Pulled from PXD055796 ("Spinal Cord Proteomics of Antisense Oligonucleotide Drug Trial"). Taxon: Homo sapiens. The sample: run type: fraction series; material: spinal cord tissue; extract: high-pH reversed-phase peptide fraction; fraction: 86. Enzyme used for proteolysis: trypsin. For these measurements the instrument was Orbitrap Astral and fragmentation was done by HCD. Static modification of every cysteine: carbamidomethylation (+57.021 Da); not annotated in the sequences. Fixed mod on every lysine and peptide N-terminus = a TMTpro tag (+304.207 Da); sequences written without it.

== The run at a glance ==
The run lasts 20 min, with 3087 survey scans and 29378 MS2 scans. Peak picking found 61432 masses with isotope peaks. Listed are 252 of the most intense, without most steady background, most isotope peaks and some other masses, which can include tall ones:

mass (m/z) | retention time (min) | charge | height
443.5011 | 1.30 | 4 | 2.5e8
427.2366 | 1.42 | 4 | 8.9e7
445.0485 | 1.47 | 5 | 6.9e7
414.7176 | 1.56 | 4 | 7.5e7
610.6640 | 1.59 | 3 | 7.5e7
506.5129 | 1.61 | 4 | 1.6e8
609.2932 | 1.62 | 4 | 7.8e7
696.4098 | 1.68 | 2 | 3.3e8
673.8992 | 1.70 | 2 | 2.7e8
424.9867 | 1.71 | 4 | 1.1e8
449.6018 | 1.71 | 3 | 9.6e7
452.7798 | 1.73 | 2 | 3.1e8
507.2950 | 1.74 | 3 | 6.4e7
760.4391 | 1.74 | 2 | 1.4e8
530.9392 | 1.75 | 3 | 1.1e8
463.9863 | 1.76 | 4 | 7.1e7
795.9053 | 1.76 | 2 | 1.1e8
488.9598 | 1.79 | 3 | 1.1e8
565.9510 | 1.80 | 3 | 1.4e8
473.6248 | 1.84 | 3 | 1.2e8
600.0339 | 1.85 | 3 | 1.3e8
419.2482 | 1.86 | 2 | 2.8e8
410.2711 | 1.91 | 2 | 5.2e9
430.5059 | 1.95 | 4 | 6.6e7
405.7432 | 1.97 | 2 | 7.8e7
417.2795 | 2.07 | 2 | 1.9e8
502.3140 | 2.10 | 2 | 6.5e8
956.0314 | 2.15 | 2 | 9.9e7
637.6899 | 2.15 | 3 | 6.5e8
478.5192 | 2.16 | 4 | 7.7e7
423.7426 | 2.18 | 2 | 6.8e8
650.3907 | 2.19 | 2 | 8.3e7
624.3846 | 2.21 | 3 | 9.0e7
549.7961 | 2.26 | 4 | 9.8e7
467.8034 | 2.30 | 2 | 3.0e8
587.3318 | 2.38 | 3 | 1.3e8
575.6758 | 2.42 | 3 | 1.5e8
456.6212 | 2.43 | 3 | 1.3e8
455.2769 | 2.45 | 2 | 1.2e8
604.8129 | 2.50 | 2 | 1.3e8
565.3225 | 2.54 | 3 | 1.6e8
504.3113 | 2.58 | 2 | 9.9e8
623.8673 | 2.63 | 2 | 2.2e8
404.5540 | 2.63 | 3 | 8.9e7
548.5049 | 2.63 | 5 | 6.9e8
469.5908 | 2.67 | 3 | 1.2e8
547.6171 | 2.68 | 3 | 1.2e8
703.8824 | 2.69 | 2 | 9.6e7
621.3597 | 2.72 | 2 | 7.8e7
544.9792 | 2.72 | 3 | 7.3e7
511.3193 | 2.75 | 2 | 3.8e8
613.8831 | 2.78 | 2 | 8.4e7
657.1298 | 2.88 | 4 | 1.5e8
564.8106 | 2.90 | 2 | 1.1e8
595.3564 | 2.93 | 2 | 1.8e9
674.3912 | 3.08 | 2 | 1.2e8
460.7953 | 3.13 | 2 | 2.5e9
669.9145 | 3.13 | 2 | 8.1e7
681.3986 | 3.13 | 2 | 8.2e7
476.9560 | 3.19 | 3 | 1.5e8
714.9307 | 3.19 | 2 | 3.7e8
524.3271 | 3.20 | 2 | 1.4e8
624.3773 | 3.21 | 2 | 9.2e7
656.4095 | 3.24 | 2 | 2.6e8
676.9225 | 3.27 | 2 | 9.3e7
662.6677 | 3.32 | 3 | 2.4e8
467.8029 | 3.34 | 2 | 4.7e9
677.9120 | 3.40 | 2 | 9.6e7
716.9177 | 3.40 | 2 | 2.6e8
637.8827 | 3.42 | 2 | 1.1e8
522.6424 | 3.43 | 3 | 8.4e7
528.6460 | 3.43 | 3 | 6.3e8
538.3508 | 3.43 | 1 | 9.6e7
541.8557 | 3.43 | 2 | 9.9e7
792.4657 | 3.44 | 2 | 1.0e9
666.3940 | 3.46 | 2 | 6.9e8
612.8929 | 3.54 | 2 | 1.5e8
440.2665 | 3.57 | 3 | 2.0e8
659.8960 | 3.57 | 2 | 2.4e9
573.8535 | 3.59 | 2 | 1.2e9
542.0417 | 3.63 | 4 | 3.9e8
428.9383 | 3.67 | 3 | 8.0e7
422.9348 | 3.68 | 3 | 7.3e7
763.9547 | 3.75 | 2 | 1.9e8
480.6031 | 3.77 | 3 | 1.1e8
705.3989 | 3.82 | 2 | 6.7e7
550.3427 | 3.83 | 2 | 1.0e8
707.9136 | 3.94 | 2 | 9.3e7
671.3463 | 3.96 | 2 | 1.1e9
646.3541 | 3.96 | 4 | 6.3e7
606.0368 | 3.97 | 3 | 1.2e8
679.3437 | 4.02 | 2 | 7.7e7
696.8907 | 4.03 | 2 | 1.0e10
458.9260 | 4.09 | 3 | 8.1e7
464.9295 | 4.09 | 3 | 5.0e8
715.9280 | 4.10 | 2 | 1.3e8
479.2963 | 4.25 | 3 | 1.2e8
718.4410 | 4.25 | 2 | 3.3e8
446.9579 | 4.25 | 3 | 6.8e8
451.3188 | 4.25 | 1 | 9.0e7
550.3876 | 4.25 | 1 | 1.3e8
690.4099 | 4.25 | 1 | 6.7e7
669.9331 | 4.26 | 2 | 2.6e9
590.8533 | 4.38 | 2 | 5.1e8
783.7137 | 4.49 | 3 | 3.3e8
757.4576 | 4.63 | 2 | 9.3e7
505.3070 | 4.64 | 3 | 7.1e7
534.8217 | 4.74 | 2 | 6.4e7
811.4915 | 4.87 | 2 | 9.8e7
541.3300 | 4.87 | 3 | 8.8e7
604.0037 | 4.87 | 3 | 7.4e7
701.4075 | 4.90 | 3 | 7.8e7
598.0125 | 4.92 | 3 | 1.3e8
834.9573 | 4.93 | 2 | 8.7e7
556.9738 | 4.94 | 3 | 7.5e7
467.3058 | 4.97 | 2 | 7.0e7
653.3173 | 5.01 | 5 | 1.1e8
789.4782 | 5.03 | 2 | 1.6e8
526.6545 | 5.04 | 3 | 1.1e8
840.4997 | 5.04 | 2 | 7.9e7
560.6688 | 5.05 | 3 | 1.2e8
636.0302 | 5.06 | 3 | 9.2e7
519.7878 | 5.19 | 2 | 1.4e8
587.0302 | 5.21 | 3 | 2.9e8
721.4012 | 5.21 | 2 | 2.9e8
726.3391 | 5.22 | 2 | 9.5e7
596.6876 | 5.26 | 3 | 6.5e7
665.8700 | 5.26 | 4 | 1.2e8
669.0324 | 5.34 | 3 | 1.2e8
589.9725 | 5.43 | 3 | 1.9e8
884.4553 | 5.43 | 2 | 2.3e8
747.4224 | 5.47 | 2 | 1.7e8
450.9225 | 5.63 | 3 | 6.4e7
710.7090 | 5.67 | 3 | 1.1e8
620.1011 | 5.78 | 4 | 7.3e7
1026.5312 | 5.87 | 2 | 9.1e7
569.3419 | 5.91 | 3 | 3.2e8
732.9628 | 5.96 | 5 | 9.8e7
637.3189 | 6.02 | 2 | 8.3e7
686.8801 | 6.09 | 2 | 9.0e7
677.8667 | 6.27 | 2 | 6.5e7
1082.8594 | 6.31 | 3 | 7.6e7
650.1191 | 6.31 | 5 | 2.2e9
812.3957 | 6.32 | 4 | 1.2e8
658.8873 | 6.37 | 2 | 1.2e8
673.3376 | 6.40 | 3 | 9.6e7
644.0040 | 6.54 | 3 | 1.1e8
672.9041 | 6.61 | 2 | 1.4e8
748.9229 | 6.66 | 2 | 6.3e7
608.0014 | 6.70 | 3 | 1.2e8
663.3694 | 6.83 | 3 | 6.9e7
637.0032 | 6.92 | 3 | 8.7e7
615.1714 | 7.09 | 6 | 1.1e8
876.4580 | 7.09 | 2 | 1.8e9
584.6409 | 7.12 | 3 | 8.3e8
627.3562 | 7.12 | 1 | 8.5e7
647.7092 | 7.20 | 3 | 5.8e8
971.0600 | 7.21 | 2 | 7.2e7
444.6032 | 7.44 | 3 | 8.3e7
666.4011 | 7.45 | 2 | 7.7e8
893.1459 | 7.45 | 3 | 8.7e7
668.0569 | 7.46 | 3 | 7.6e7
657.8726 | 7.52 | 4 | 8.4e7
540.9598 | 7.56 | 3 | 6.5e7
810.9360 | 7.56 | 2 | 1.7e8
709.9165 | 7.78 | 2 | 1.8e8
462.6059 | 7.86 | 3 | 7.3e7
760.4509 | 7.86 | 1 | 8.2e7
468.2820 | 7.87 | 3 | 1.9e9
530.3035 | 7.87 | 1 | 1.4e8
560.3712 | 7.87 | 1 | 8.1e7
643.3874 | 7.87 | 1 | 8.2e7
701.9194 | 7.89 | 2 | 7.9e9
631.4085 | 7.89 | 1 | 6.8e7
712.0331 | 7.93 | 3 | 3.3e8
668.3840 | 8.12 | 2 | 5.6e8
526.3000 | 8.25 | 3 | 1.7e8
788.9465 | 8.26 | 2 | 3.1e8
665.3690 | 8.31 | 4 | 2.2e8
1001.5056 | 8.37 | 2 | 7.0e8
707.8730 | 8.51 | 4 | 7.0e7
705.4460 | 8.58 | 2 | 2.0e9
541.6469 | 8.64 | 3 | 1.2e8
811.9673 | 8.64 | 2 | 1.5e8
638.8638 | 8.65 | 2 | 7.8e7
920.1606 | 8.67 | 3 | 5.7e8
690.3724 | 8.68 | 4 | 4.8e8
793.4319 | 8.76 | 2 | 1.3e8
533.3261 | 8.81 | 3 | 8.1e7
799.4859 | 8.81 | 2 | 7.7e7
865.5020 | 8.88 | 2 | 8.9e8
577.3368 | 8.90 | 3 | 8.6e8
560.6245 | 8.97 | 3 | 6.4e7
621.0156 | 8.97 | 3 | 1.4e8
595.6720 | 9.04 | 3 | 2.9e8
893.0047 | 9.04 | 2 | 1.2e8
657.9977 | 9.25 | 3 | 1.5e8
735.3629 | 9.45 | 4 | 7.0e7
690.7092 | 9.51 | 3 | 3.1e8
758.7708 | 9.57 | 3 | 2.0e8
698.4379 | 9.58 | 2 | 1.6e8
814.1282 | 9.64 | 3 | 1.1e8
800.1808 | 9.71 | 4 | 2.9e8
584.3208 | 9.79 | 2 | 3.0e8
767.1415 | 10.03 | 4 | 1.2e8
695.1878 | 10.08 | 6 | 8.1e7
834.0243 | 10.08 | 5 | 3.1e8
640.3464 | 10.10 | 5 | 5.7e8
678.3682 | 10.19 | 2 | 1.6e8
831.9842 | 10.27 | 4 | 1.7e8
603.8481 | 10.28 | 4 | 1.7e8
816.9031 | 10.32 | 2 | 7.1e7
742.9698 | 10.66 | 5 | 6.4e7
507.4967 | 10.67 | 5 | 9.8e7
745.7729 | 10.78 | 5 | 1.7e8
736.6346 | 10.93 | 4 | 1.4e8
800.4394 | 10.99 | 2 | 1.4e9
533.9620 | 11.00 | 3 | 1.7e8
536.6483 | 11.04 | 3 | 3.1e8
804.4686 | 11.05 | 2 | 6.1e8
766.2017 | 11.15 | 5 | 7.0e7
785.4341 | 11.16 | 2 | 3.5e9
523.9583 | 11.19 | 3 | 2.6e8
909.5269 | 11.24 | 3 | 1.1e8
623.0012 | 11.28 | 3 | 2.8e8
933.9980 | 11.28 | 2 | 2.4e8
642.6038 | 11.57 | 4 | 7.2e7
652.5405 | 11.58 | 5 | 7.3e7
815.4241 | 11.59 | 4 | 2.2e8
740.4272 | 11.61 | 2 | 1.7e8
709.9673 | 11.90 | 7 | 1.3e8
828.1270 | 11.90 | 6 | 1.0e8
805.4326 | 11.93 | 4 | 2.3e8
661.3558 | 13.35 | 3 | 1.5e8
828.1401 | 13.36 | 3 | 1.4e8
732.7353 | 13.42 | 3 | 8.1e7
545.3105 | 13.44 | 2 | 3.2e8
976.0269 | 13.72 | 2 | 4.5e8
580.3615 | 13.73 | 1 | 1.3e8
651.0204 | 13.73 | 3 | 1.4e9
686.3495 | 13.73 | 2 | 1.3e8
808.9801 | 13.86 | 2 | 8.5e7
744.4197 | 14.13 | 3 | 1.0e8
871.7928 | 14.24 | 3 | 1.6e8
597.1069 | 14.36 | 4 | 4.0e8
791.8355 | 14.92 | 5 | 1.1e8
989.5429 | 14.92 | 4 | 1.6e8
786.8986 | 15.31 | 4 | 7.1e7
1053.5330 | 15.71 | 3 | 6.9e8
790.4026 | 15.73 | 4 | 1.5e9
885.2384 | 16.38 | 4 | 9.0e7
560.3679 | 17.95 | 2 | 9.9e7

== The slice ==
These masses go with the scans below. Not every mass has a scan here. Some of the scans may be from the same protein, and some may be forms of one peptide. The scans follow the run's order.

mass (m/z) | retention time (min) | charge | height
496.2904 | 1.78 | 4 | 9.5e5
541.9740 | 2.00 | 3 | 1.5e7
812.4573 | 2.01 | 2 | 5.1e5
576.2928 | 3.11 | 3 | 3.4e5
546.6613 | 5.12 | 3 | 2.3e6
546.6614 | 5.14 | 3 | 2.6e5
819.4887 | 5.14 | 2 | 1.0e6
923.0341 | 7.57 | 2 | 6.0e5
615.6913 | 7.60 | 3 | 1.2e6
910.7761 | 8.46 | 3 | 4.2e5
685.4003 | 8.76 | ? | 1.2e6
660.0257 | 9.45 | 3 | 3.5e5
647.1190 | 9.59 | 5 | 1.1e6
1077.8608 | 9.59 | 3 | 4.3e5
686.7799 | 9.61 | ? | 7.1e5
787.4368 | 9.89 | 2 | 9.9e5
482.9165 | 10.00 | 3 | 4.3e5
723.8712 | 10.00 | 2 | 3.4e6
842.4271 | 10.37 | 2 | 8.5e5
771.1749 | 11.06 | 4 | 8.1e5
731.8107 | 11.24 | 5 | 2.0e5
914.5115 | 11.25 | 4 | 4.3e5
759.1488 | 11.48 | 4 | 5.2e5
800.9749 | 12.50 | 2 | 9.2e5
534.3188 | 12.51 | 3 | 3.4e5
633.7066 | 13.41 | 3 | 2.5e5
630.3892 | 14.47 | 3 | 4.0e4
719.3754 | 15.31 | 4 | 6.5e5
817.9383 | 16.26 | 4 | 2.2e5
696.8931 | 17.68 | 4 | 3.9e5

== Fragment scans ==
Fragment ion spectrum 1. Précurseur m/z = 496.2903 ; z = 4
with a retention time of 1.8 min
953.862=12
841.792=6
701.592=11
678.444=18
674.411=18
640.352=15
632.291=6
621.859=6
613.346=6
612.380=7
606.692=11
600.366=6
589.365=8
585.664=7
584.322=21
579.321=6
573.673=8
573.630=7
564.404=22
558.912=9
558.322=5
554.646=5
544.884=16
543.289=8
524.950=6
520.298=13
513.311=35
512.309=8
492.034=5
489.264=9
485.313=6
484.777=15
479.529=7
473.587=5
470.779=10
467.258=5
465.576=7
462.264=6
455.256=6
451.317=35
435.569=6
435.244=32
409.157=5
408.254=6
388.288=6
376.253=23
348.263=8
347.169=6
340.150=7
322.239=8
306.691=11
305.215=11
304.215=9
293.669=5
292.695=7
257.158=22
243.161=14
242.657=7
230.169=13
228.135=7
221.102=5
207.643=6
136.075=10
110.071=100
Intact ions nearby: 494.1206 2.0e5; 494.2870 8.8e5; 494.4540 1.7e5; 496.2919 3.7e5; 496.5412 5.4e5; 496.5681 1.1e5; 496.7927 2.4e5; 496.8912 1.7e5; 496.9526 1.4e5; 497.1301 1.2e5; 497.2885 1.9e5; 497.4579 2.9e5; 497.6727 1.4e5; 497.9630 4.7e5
Top candidate: AHVQEVAQHNLK
Assignment confidence: 0.99
Source protein: Kinectin (KTN1, Q86UP2)
Annotated peaks:
110.07 → immonium H
228.14 → int(VQ)
257.16 → b2 2+
305.22 → tag ion
306.69 → b3 2+
348.26 → a1
376.25 → b1
408.25 → y4 2+
435.24 → b5 2+
435.57 → b9 3+
451.32 → y1
473.59 → b10 3+
484.78 → b6 2+
485.31 → a2
492.03 → precursor-NH3 4+
513.31 → b2
520.30 → b7 2+
564.40 → y2
584.32 → b8 2+
612.38 → b3
613.35 → y8-NH3 2+
621.86 → y8 2+
678.44 → y3

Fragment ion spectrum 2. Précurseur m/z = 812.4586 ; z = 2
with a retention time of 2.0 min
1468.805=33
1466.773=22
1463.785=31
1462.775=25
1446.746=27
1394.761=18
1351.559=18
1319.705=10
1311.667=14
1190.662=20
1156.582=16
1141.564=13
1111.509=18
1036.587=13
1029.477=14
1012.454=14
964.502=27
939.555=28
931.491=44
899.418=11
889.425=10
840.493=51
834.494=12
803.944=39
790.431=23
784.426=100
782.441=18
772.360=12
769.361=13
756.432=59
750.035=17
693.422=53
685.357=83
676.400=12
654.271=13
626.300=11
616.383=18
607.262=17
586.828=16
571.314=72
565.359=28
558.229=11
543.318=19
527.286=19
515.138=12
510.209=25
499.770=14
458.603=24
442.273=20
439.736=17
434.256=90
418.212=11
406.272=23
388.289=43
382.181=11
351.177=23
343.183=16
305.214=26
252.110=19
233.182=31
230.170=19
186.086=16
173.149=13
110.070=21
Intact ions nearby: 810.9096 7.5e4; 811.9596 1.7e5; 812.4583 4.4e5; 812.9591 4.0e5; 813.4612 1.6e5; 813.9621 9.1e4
Top candidate: EHNVFQNK
Assignment confidence: 0.99
Source protein: Kinectin (KTN1, Q86UP2)
Annotated peaks:
110.07 → immonium H
252.11 → int(HN)
305.21 → tag ion
351.18 → int(HNV)
434.26 → b1
543.32 → a2
565.36 → y2
571.31 → b2
676.40 → y3-NH3
685.36 → b3
693.42 → y3
756.43 → a4
784.43 → b4
803.94 → precursor-NH3 2+
840.49 → y4
931.49 → b5
939.56 → y5
1036.59 → y6-NH3
1156.58 → b7-NH3
1190.66 → y7

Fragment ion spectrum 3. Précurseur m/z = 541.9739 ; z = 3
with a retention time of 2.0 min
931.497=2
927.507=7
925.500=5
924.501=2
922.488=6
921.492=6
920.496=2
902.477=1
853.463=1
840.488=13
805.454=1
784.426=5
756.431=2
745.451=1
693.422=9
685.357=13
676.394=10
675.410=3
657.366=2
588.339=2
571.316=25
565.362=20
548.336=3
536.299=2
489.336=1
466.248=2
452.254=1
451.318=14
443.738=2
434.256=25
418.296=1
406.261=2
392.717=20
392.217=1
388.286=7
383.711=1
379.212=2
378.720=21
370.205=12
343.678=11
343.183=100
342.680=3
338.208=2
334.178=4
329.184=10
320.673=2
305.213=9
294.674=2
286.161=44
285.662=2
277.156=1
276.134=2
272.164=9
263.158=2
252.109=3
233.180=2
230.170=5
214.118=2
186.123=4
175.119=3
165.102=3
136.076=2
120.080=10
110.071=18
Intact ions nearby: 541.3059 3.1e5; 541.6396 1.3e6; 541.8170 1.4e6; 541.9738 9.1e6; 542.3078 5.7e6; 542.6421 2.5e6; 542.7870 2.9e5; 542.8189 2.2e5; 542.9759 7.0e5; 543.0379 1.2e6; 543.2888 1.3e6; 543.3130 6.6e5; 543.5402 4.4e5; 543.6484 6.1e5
Same neutral mass as scan 2, in a different charge state and at about the same time. Recurring here: scan 2's b1, b2, b3, b4, b5, y2, y3 and y4.
Top candidate: EHNVFQNK
Assignment confidence: 0.99
Source protein: Kinectin (KTN1, Q86UP2)
Annotated peaks:
110.07 → immonium H
120.08 → immonium F
186.12 → int(NV-CO)
214.12 → int(NV)
252.11 → int(HN)
276.13 → int(FQ)
277.16 → b2-H2O 2+
286.16 → b2 2+
305.21 → tag ion
334.18 → b3-H2O 2+
343.18 → b3 2+
383.71 → b4-H2O 2+
392.72 → b4 2+
406.26 → a1
434.26 → b1
451.32 → y1
466.25 → b5 2+
536.30 → precursor-NH3 3+
548.34 → y2-NH3
565.36 → y2
571.32 → b2
657.37 → a3
675.41 → y3-H2O
676.39 → y3-NH3
685.36 → b3
693.42 → y3
756.43 → a4
784.43 → b4
840.49 → y4
931.50 → b5

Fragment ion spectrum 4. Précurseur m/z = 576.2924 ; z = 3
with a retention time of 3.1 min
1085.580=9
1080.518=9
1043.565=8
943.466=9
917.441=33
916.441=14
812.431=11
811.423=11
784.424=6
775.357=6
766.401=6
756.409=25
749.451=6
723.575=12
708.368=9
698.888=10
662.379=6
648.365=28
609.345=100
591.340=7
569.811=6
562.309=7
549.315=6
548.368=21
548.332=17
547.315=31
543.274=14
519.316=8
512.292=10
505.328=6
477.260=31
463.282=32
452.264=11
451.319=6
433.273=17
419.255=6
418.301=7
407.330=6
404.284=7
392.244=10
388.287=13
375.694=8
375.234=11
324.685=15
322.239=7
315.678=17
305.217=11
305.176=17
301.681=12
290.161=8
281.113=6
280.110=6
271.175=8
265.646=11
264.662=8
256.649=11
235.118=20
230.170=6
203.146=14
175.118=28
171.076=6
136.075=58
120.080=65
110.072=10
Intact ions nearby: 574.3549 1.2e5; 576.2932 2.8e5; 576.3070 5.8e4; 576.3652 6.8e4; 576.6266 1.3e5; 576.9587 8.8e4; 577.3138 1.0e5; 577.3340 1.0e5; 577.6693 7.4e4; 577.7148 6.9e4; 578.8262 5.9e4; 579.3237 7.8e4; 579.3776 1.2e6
Top candidate: QNTYCFPHSLR
Assignment confidence: 0.99
Source protein: GTPase-activating protein and VPS9 domain-containing protein 1 (GAPVD1, Q14C86)
Annotated peaks:
110.07 → immonium H
120.08 → immonium F
136.08 → immonium Y
175.12 → y1
235.12 → int(PH)
256.65 → y4 2+
271.18 → y2-NH3
305.18 → y5 2+
375.23 → y3
433.27 → b1
512.29 → y4
519.32 → a2
547.32 → b2
591.34 → y5-H2O
609.35 → y5
648.37 → b3
756.41 → y6
811.42 → b4
812.43 → b4 isotope
916.44 → y7

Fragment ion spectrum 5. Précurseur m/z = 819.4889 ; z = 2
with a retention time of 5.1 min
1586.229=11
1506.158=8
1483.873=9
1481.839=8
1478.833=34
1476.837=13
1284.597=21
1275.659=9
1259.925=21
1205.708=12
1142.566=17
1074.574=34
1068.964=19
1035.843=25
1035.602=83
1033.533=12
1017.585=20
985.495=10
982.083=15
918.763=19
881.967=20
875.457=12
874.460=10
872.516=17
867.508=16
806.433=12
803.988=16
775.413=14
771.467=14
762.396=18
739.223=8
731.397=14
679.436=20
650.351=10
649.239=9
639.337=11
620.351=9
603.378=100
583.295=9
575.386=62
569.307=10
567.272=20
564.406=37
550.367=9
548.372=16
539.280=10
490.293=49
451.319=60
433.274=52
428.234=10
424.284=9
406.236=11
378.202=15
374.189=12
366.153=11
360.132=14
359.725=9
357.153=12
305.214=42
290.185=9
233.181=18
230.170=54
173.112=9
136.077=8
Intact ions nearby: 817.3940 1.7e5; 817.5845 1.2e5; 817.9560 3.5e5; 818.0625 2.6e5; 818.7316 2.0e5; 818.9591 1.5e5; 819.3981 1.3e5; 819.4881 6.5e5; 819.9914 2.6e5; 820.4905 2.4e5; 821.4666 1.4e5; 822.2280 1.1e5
Top candidate: QGLPATSDIK
Assignment confidence: 0.99
Source protein: Phospholipid-transporting ATPase IA (ATP8A1, Q9Y2Q0)
Annotated peaks:
305.21 → tag ion
433.27 → b1
451.32 → y1
490.29 → b2
564.41 → y2
575.39 → a3
603.38 → b3
679.44 → y3
771.47 → b5
867.51 → y5
872.52 → b6
1017.59 → y7-H2O
1035.60 → y7
1074.57 → b8
1205.71 → y9

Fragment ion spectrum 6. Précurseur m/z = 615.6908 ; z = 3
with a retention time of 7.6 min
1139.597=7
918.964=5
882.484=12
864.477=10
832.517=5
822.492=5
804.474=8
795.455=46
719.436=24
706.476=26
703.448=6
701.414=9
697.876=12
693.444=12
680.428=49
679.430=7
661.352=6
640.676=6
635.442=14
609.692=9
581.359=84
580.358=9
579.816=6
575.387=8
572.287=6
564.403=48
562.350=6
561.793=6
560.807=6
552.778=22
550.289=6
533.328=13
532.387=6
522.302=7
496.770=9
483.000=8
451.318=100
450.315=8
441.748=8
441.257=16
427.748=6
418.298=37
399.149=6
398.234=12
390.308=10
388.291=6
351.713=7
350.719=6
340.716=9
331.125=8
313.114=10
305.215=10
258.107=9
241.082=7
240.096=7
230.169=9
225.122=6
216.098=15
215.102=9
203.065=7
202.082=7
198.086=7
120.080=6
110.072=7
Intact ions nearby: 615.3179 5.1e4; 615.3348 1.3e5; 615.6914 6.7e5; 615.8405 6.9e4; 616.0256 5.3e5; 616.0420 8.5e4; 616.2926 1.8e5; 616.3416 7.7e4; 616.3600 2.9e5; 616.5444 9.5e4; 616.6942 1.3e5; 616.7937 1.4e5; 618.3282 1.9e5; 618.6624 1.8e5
Top candidate: LYVDSQEAALK
Assignment confidence: 0.99
Source protein: Ketimine reductase mu-crystallin (CRYM, Q14894)
Annotated peaks:
198.09 → int(SQ-H2O)
203.07 → int(DS)
215.10 → int(VD)
216.10 → int(SQ)
240.10 → int(QE-H2O)
258.11 → int(QE)
305.22 → tag ion
313.11 → int(DSQ-H2O)
331.13 → int(DSQ)
418.30 → b1
451.32 → y1
564.40 → y2
581.36 → b2
609.69 → precursor-H2O 3+
635.44 → y3
680.43 → b3
706.48 → y4
795.46 → b4
864.48 → b5-H2O
882.48 → b5
1139.60 → b7

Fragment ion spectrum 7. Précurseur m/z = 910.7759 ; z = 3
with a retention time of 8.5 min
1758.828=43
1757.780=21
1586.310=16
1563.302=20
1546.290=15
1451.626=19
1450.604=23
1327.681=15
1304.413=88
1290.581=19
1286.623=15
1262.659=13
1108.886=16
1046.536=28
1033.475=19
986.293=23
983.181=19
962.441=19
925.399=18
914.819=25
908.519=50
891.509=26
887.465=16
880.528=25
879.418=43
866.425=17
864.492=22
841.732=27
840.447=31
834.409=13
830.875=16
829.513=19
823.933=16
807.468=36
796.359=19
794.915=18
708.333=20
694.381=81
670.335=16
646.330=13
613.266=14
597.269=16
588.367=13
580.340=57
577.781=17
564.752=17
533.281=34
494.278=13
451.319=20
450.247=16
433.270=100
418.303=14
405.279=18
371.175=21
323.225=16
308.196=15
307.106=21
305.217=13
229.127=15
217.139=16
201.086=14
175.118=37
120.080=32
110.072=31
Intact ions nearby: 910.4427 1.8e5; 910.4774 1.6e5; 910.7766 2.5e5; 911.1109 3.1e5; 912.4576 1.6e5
Top candidate: QFNLTPPICEQAEYHM[+15.9949]FQR with an M+1 precursor
Assignment confidence: 0.80
Source protein: Voltage-gated potassium channel subunit beta-2 (KCNAB2, Q13303), if the peptide is right
Annotated peaks:
110.07 → immonium H
120.08 → immonium F
175.12 → y1
308.20 → int(PPI)
371.18 → int(PIC)
405.28 → a1
433.27 → b1
450.25 → y3
533.28 → y4-CH4SO
580.34 → b2
597.27 → int(PPICE)
613.27 → y9 2+
670.34 → y5-CH4SO
694.38 → b3
807.47 → b4
908.52 → b5
962.44 → y7-CH4SO
1033.48 → y8-CH4SO
1290.58 → y10-CH4SO
1450.60 → y11-CH4SO

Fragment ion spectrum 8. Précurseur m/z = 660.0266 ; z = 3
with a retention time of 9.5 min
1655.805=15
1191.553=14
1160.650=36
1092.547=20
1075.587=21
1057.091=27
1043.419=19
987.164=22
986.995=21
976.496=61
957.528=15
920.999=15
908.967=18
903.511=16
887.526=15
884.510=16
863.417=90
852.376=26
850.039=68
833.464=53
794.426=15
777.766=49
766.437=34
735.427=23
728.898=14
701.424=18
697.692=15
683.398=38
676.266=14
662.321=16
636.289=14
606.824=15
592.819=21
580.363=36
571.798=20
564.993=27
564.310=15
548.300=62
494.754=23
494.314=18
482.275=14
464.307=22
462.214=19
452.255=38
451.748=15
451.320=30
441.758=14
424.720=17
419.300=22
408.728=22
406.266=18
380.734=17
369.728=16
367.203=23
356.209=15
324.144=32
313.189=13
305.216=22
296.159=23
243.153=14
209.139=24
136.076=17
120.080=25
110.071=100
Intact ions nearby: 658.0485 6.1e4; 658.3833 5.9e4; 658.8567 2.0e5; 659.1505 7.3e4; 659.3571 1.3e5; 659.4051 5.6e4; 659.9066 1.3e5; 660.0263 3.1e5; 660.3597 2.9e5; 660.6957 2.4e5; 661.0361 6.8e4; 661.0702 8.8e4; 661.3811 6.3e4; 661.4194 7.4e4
Top candidate: N[+0.9840]GAWEIVHWEK
Assignment confidence: 0.95
Source protein: Phospholipid-transporting ATPase IA (ATP8A1, Q9Y2Q0)
Annotated peaks:
110.07 → immonium H
305.22 → tag ion
451.32 → y1
452.26 → y4 2+
548.30 → b3
580.36 → y2
606.82 → b8 2+
766.44 → y3
863.42 → b5
903.51 → y4
976.50 → b6
1075.59 → b7

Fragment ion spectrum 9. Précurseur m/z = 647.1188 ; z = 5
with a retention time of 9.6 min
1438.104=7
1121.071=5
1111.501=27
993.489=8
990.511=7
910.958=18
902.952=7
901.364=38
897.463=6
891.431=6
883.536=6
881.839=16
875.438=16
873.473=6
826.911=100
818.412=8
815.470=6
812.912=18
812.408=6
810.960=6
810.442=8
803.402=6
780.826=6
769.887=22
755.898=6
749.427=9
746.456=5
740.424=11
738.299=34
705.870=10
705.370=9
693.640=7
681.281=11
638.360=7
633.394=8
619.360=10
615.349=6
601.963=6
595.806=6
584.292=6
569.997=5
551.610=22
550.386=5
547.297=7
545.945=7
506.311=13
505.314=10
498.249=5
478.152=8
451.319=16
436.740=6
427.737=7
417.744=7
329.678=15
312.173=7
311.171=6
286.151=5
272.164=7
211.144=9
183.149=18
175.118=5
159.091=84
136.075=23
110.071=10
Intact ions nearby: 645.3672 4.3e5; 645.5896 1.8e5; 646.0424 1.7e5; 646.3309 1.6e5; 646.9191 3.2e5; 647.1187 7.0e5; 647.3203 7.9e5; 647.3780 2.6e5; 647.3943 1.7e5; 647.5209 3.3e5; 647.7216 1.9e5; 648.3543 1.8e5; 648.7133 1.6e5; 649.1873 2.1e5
Top candidate: THDLTLASHEENPAWLPLYGSVCCR with an M+1 precursor
Assignment confidence: 0.99
Source protein: Rhotekin (RTKN, Q9BST9)
Annotated peaks:
110.07 → immonium H
136.08 → immonium Y
159.09 → immonium W
175.12 → y1
183.15 → int(LP-CO)
211.14 → int(LP)
272.16 → b2 2+
329.68 → b3 2+
427.74 → b5-H2O 2+
436.74 → b5 2+
478.15 → y3-NH3
551.61 → b12 3+
681.28 → y5
705.37 → b10 2+
705.87 → b10 2+ isotope
738.30 → y6
769.89 → b11 2+
826.91 → b12 2+
875.44 → b13 2+
901.36 → y7
910.96 → b14 2+
1111.50 → y9

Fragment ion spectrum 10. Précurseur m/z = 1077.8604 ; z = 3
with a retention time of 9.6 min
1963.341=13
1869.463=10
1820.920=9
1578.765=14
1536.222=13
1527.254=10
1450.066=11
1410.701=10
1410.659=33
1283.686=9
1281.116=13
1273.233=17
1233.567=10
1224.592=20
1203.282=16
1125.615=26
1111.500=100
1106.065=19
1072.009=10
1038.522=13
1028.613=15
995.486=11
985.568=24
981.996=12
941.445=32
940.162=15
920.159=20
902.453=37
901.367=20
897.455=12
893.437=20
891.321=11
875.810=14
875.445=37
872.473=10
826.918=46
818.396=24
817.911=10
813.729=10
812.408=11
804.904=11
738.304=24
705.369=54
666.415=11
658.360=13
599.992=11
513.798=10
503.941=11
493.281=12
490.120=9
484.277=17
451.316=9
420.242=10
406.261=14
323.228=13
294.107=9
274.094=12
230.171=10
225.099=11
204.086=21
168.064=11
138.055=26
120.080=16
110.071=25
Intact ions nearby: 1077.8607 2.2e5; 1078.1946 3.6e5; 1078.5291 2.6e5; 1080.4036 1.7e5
Top candidate: THDLTLASHEENPAWLPLYGSVCCR with an M+1 precursor
Assignment confidence: 0.99
Source protein: Rhotekin (RTKN, Q9BST9)
Annotated peaks:
110.07 → immonium H
225.10 → int(SH)
406.26 → b1
484.28 → b6-H2O 2+
493.28 → b6 2+
658.36 → b3
705.37 → b10 2+
738.30 → y6
817.91 → b12-H2O 2+
818.40 → b12-NH3 2+
826.92 → b12 2+
872.47 → b5
875.45 → b13 2+
901.37 → y7
902.45 → b14-NH3 2+
985.57 → b6
995.49 → b15-NH3 2+
1111.50 → y9
1125.62 → b8-H2O
1224.59 → y10
1410.66 → y11
1578.77 → y13
1820.92 → b14

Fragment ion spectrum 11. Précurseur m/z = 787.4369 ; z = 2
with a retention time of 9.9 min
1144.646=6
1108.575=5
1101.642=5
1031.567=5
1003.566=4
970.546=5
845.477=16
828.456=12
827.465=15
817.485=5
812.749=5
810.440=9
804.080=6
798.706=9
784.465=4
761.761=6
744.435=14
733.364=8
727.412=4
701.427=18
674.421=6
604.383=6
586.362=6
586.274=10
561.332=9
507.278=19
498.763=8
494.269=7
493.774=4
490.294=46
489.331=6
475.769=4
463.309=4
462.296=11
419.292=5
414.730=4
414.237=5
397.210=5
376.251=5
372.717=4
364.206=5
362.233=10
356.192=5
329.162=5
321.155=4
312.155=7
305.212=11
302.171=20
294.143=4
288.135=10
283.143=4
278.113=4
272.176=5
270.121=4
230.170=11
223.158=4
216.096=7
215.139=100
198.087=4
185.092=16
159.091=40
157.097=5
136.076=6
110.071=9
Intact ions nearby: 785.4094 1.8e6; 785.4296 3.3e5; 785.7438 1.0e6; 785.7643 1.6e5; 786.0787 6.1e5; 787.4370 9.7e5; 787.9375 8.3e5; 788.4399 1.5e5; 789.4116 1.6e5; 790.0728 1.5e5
Top candidate: GQPR[+0.9840]TWLQSPV
Assignment confidence: 0.90
Source protein: Rhotekin (RTKN, Q9BST9)
Annotated peaks:
157.10 → int(SP-CO)
159.09 → immonium W
185.09 → int(SP)
198.09 → int(QS-H2O)
215.14 → y2
216.10 → int(QS)
270.12 → int(TW-H2O)
288.14 → int(TW)
302.17 → y3
305.21 → tag ion
356.19 → int(PR[+0.9840]T)
362.23 → b1
414.24 → b5-H2O 2+
414.73 → b5-NH3 2+
462.30 → a2
490.29 → b2
494.27 → y8 2+
507.28 → b6-H2O 2+
727.41 → b4-NH3
744.44 → b4
817.49 → a5
827.47 → b5-H2O
828.46 → b5-NH3
845.48 → b5
1003.57 → a6
1031.57 → b6
1144.65 → b7

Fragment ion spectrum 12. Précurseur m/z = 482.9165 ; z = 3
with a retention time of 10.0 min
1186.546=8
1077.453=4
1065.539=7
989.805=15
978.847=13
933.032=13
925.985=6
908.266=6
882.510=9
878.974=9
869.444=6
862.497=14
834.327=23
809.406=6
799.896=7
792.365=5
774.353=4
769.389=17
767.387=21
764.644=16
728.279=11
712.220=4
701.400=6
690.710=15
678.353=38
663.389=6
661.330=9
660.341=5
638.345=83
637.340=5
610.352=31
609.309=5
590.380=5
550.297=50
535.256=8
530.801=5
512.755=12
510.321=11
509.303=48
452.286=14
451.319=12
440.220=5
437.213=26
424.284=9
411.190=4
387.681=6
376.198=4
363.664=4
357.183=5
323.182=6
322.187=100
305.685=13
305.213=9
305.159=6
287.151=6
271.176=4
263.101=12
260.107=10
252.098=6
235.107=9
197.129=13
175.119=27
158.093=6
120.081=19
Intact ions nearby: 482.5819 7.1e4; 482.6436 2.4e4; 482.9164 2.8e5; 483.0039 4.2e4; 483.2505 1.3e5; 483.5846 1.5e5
Top candidate: FGEMQLDFR
Assignment confidence: 0.99
Source protein: Dolichyl-diphosphooligosaccharide--protein glycosyltransferase subunit STT3B (STT3B, Q8TCJ2)
Annotated peaks:
120.08 → immonium F
158.09 → y1-NH3
175.12 → y1
235.11 → int(DF-CO)
260.11 → int(MQ)
263.10 → int(DF)
305.16 → y2-NH3
305.21 → tag ion
322.19 → y2
424.28 → a1
437.21 → y3
452.29 → b1
509.30 → b2
550.30 → y4
610.35 → a3
638.35 → b3
660.34 → y5-H2O
661.33 → y5-NH3
678.35 → y5
769.39 → b4
792.37 → y6-NH3

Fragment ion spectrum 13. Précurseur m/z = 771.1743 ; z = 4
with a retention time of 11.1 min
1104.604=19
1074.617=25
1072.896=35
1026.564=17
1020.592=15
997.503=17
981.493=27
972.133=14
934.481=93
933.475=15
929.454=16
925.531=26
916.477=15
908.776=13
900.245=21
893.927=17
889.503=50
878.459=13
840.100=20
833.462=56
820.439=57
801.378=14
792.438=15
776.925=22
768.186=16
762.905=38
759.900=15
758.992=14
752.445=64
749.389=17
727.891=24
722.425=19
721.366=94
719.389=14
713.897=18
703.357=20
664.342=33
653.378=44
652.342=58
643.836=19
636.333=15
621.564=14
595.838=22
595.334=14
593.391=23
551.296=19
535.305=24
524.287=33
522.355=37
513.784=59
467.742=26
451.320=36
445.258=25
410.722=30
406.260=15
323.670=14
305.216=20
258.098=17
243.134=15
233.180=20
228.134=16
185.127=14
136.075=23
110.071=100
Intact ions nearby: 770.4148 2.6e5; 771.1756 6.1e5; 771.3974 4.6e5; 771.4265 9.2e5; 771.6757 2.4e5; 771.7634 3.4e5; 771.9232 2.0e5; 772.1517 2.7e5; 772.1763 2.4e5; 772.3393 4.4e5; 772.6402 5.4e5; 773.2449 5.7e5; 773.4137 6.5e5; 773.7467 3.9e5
Top candidate: TEEGVNLGQALLENGIIHHVSDK
Assignment confidence: 0.99
Source protein: Phosphatidylinositol 3,4,5-trisphosphate-dependent Rac exchanger 1 protein (PREX1, Q8TCU6)
Annotated peaks:
110.07 → immonium H
185.13 → int(AL)
228.13 → int(NL)
243.13 → int(LE)
305.22 → tag ion
406.26 → b1
445.26 → y5 2+
451.32 → y1
513.78 → y6 2+
535.31 → b2
653.38 → y3
664.34 → b3
703.36 → b4-H2O
721.37 → b4
752.45 → y4
776.93 → y11 2+
792.44 → a5
820.44 → b5
833.46 → y12 2+
889.50 → y5
916.48 → b6-H2O
925.53 → y14 2+
934.48 → b6
1026.56 → y6
1074.62 → y17 2+
1104.60 → b8

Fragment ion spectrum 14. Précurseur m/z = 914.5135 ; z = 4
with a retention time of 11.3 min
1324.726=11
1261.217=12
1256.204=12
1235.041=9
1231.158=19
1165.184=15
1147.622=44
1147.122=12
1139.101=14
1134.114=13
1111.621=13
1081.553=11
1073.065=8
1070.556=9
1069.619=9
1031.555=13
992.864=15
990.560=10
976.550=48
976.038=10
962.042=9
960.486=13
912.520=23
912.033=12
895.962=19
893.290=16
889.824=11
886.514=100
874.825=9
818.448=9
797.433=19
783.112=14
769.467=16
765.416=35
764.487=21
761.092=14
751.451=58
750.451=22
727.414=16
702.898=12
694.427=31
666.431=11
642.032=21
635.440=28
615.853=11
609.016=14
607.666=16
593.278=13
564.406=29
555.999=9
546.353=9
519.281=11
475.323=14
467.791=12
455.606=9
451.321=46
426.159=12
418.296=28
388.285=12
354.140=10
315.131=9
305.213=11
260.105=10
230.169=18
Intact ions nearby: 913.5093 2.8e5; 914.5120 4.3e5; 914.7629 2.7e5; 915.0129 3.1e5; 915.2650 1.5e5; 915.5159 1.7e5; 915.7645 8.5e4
Top candidate: RVNKEESLQMQVQDILEQNEALK
Assignment confidence: 0.90
Source protein: Kinectin (KTN1, Q86UP2)
Annotated peaks:
305.21 → tag ion
315.13 → int(NEA)
451.32 → y1
455.61 → b6 3+
564.41 → y2
615.85 → y8-H2O 2+
635.44 → y3
764.49 → y4
765.42 → b14 3+
912.52 → b10 2+
976.55 → b11 2+
1139.10 → b14-NH3 2+
1147.62 → b14 2+

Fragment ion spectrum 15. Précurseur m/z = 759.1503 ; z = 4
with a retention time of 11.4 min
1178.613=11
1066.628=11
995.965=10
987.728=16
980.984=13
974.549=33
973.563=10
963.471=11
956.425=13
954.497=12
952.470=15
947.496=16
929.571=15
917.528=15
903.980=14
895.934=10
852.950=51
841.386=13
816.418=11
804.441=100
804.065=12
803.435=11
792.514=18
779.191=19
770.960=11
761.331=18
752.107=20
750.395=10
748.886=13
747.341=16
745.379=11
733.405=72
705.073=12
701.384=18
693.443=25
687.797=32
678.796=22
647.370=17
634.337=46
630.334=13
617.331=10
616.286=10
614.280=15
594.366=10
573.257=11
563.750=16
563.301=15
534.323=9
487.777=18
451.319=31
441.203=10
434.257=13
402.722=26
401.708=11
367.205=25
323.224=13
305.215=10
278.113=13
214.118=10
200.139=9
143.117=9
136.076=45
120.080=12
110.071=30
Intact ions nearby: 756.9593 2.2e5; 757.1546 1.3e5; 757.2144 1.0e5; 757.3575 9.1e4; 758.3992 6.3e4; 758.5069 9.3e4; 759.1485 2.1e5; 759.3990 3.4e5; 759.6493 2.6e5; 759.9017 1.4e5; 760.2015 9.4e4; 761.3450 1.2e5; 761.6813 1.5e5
Top candidate: EEAVALGVGLCNN[+0.9840]GFMHHVLEK
Assignment confidence: 0.85
Other candidates: EEAVALGVGLCN[+0.9840]NGFMHHVLEK - 0.10
Same sequence; the site is what is uncertain.
Source protein: Phosphatidylinositol 3,4,5-trisphosphate-dependent Rac exchanger 1 protein (PREX1, Q8TCU6)
Annotated peaks for the leading candidate:
110.07 → immonium H
120.08 → immonium F
214.12 → int(GVG)
305.22 → tag ion
434.26 → b1
451.32 → y1
563.30 → b2
634.34 → b3
693.44 → y3
701.38 → y9 2+
733.41 → b4
750.40 → y10-NH3 2+
792.51 → y4
804.44 → b5
895.93 → y12 2+
917.53 → b6
929.57 → y5
952.47 → y13 2+
974.55 → b7
980.98 → y14 2+
1066.63 → y6

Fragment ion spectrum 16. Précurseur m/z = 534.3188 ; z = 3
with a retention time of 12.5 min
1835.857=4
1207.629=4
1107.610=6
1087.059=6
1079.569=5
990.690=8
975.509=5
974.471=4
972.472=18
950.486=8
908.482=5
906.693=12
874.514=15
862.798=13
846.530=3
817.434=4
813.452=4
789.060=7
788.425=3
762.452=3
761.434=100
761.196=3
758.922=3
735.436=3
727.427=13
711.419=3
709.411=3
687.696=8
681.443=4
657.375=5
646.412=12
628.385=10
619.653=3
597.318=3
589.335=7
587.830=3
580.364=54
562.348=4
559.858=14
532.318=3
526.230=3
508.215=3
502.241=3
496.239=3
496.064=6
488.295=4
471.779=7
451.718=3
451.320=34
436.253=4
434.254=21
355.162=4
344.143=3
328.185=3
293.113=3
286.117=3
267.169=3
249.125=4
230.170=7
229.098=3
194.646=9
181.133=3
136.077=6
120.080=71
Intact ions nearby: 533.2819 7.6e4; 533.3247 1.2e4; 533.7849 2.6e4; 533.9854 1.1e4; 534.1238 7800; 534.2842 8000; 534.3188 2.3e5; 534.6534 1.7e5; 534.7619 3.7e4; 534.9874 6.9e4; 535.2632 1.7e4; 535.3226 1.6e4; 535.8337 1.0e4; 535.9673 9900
Top candidate: EVLDLFEK
Assignment confidence: 0.99
Source protein: Protein diaphanous homolog 2 (DIAPH2, O60879)
Annotated peaks:
120.08 → immonium F
328.19 → int(VLD)
434.25 → b1
451.32 → y1
562.35 → y2-H2O
580.36 → y2
646.41 → b3
709.41 → y3-H2O
727.43 → y3
761.43 → b4
874.51 → b5

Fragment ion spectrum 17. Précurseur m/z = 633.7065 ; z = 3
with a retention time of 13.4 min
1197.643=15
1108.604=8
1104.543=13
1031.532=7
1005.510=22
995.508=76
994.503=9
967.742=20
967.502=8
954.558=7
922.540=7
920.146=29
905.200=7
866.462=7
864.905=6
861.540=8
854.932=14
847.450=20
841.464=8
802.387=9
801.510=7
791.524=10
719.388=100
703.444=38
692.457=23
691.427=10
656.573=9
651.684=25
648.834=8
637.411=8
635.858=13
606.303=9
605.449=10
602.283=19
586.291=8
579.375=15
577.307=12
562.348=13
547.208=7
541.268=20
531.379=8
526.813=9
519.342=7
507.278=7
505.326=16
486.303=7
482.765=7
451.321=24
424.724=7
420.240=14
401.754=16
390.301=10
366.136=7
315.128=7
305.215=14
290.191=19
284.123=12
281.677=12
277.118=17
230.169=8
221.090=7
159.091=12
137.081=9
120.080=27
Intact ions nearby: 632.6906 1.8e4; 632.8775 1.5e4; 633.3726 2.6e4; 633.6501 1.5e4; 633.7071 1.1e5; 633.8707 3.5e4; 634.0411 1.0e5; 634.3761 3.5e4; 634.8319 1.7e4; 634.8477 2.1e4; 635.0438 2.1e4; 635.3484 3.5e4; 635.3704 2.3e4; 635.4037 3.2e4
Top candidate: DGELFEIVIQK
Assignment confidence: 0.99
Source protein: Neuralized-like protein 4 (NEURL4, Q96JN8)
Annotated peaks:
120.08 → immonium F
281.68 → y2-NH3 2+
290.19 → y2 2+
305.22 → tag ion
420.24 → b1
451.32 → y1
562.35 → y2-NH3
579.38 → y2
606.30 → b3
692.46 → y3
719.39 → b4
791.52 → y4
866.46 → b5
967.50 → a6
995.51 → b6
1108.60 → b7

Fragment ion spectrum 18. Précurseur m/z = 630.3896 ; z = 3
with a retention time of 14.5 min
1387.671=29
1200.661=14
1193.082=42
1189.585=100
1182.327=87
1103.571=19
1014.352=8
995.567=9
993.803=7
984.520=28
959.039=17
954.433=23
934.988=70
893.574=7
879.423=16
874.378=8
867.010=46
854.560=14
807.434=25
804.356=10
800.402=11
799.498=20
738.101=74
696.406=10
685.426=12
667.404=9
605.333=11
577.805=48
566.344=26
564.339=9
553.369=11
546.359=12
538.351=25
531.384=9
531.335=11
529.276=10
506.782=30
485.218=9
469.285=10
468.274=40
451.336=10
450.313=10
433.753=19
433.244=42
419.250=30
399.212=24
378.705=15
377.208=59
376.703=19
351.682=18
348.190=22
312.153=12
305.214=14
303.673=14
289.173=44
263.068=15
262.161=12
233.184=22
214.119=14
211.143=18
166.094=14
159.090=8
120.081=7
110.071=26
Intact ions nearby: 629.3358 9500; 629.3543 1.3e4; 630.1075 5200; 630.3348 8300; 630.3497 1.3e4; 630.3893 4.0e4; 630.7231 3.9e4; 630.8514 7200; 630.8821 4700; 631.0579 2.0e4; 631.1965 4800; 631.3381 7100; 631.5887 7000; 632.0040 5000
Top candidate: YHFLILLFSK
Assignment confidence: 0.90
Source protein: FACT complex subunit SSRP1 (SSRP1, Q08945)
Annotated peaks:
110.07 → immonium H
120.08 → immonium F
305.21 → tag ion
376.70 → b3 2+
433.24 → b4 2+
468.27 → b1
538.35 → y2
605.33 → b2
667.40 → y3-H2O
893.57 → y5-H2O

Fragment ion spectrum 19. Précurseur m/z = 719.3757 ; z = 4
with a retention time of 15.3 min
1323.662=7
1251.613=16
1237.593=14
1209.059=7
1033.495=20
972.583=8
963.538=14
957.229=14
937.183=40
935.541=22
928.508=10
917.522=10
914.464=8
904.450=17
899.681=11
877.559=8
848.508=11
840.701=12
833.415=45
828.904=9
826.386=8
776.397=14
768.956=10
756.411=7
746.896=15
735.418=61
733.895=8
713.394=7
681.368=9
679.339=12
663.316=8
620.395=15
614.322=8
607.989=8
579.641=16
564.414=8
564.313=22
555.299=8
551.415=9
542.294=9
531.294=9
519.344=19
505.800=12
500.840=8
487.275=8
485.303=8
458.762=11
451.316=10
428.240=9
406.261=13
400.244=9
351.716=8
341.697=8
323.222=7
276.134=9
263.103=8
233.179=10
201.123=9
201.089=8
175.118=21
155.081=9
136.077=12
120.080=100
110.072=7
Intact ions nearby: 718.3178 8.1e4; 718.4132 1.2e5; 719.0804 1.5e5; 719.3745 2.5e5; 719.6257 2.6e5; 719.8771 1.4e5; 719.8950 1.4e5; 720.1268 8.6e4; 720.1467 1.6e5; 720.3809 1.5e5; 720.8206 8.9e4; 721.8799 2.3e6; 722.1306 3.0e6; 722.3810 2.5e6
Top candidate: TLTDISFQSNVLFAEAGPDFELR
Assignment confidence: 0.99
Source protein: Rhotekin (RTKN, Q9BST9)
Annotated peaks:
120.08 → immonium F
155.08 → int(GP)
175.12 → y1
201.12 → int(IS)
263.10 → int(DF)
276.13 → int(FQ)
406.26 → b1
519.34 → b2
564.31 → y4
620.40 → b3
679.34 → y5
735.42 → b4
776.40 → y6
833.42 → y7
848.51 → b5
904.45 → y8
917.52 → b6-H2O
935.54 → b6
1033.50 → y9
1251.61 → y11

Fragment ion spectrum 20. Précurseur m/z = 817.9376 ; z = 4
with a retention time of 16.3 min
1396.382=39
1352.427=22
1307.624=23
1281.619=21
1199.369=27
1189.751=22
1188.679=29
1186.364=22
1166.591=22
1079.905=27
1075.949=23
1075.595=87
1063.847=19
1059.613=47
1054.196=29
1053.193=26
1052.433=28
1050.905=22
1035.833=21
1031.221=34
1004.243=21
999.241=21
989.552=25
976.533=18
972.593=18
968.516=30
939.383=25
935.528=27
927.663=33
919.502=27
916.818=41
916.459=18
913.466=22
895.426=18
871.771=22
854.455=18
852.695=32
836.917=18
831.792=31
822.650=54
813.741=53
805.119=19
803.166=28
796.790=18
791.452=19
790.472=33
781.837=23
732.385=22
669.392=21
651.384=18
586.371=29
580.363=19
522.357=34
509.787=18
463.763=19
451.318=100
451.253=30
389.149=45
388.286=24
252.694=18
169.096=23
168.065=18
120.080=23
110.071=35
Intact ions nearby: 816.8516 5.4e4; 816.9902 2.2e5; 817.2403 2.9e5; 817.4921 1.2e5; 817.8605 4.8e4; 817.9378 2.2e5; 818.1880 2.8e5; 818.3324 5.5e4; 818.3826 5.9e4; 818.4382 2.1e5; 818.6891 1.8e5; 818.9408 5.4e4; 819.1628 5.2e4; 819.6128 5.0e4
Top candidate: PTLSSEVGIIICDIANPASLDEM[+15.9949]AK
Assignment confidence: 0.90
Source protein: Saccharopine dehydrogenase-like oxidoreductase (SCCPDH, Q8NBX0)
Annotated peaks:
389.15 → int(ICD)
451.32 → y1
522.36 → y2
651.38 → y3-H2O
669.39 → y3
790.47 → b5
913.47 → y5
919.50 → b6
1075.60 → b8
1166.59 → y8-H2O
1188.68 → b9

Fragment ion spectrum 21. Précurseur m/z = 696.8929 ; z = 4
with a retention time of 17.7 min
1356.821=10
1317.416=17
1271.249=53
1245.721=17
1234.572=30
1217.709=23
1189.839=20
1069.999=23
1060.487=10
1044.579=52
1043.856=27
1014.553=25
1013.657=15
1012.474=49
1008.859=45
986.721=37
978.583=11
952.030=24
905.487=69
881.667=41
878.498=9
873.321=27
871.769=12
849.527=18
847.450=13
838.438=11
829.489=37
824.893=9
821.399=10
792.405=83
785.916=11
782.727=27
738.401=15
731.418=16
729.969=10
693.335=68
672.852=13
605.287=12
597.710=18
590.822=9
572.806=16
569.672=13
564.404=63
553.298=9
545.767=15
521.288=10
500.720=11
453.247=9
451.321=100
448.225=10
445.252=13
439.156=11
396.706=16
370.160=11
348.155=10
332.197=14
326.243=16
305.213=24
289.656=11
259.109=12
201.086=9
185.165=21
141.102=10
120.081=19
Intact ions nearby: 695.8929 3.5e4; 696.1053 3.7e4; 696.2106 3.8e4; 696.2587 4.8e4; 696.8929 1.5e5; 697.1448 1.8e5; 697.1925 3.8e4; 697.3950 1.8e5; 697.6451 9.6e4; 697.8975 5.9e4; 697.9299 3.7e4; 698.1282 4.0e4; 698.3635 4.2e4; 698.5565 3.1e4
Top candidate: ESGDVLLSGAEIFAELGEVIK
Assignment confidence: 0.90
Source protein: Ketimine reductase mu-crystallin (CRYM, Q14894)
Annotated peaks:
120.08 → immonium F
305.21 → tag ion
326.24 → int(VLL)
332.20 → int(IFA)
348.16 → int(FAE)
451.32 → y1
521.29 → b2
564.40 → y2
693.34 → b4
792.41 → b5
849.53 → y5
905.49 → b6

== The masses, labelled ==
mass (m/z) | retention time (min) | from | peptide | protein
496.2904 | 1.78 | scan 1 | AHVQEVAQHNLK | KTN1
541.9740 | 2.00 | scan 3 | EHNVFQNK | KTN1
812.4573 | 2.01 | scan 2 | EHNVFQNK | KTN1
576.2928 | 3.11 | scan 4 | QNTYCFPHSLR | GAPVD1
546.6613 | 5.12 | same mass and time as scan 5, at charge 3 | QGLPATSDIK | ATP8A1
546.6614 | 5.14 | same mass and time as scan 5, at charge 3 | QGLPATSDIK | ATP8A1
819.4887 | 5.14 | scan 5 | QGLPATSDIK | ATP8A1
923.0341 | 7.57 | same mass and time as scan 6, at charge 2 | LYVDSQEAALK | CRYM
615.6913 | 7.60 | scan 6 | LYVDSQEAALK | CRYM
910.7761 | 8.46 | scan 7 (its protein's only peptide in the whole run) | QFNLTPPICEQAEYHM[+15.9949]FQR with an M+1 precursor (uncertain) | KCNAB2, if the peptide is right (rests on one peptide)
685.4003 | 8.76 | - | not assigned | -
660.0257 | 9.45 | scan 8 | N[+0.9840]GAWEIVHWEK | ATP8A1
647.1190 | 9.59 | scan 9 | THDLTLASHEENPAWLPLYGSVCCR with an M+1 precursor | RTKN
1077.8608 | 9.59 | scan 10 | THDLTLASHEENPAWLPLYGSVCCR with an M+1 precursor | RTKN
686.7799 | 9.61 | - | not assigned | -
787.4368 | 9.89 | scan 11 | GQPR[+0.9840]TWLQSPV | RTKN
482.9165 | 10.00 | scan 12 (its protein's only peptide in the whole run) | FGEMQLDFR | STT3B (rests on one peptide)
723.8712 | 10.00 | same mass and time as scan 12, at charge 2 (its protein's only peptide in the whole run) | FGEMQLDFR | STT3B (rests on one peptide)
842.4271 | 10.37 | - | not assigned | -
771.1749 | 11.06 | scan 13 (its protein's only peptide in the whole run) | TEEGVNLGQALLENGIIHHVSDK | PREX1 (rests on one peptide)
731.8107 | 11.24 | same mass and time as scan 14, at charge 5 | RVNKEESLQMQVQDILEQNEALK | KTN1
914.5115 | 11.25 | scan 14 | RVNKEESLQMQVQDILEQNEALK | KTN1
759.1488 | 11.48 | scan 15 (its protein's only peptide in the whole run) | EEAVALGVGLCNN[+0.9840]GFMHHVLEK (site uncertain) | PREX1 (rests on one peptide)
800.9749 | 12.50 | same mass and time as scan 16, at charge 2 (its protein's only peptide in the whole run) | EVLDLFEK | DIAPH2 (rests on one peptide)
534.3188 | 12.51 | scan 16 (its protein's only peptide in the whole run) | EVLDLFEK | DIAPH2 (rests on one peptide)
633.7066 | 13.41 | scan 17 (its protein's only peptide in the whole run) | DGELFEIVIQK | NEURL4 (rests on one peptide)
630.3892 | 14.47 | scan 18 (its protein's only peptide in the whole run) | YHFLILLFSK | SSRP1 (rests on one peptide)
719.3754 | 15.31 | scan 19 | TLTDISFQSNVLFAEAGPDFELR | RTKN
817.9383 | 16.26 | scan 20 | PTLSSEVGIIICDIANPASLDEM[+15.9949]AK | SCCPDH
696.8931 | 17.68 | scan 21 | ESGDVLLSGAEIFAELGEVIK | CRYM

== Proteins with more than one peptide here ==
- Scans 1, 2, 3 and 14: 3 peptides of Kinectin (KTN1, Q86UP2). These scans cover residues 386-393, 560-582 and 909-920 of its 1357 residues.
- Scans 5 and 8: 2 peptides of Phospholipid-transporting ATPase IA (ATP8A1, Q9Y2Q0). These scans cover residues 140-150 and 198-207 of its 1164 residues.
- Scans 6 and 21: 2 peptides of Ketimine reductase mu-crystallin (CRYM, Q14894). These scans cover residues 246-277 of its 314 residues.
- Scans 9, 10, 11 and 19: 3 peptides of Rhotekin (RTKN, Q9BST9). These scans cover residues 170-192, 275-299 and 553-563 of its 563 residues.
- Scans 13 and 15: 2 peptides of Phosphatidylinositol 3,4,5-trisphosphate-dependent Rac exchanger 1 protein (PREX1, Q8TCU6). These scans cover residues 460-482 and 562-583 of its 1659 residues.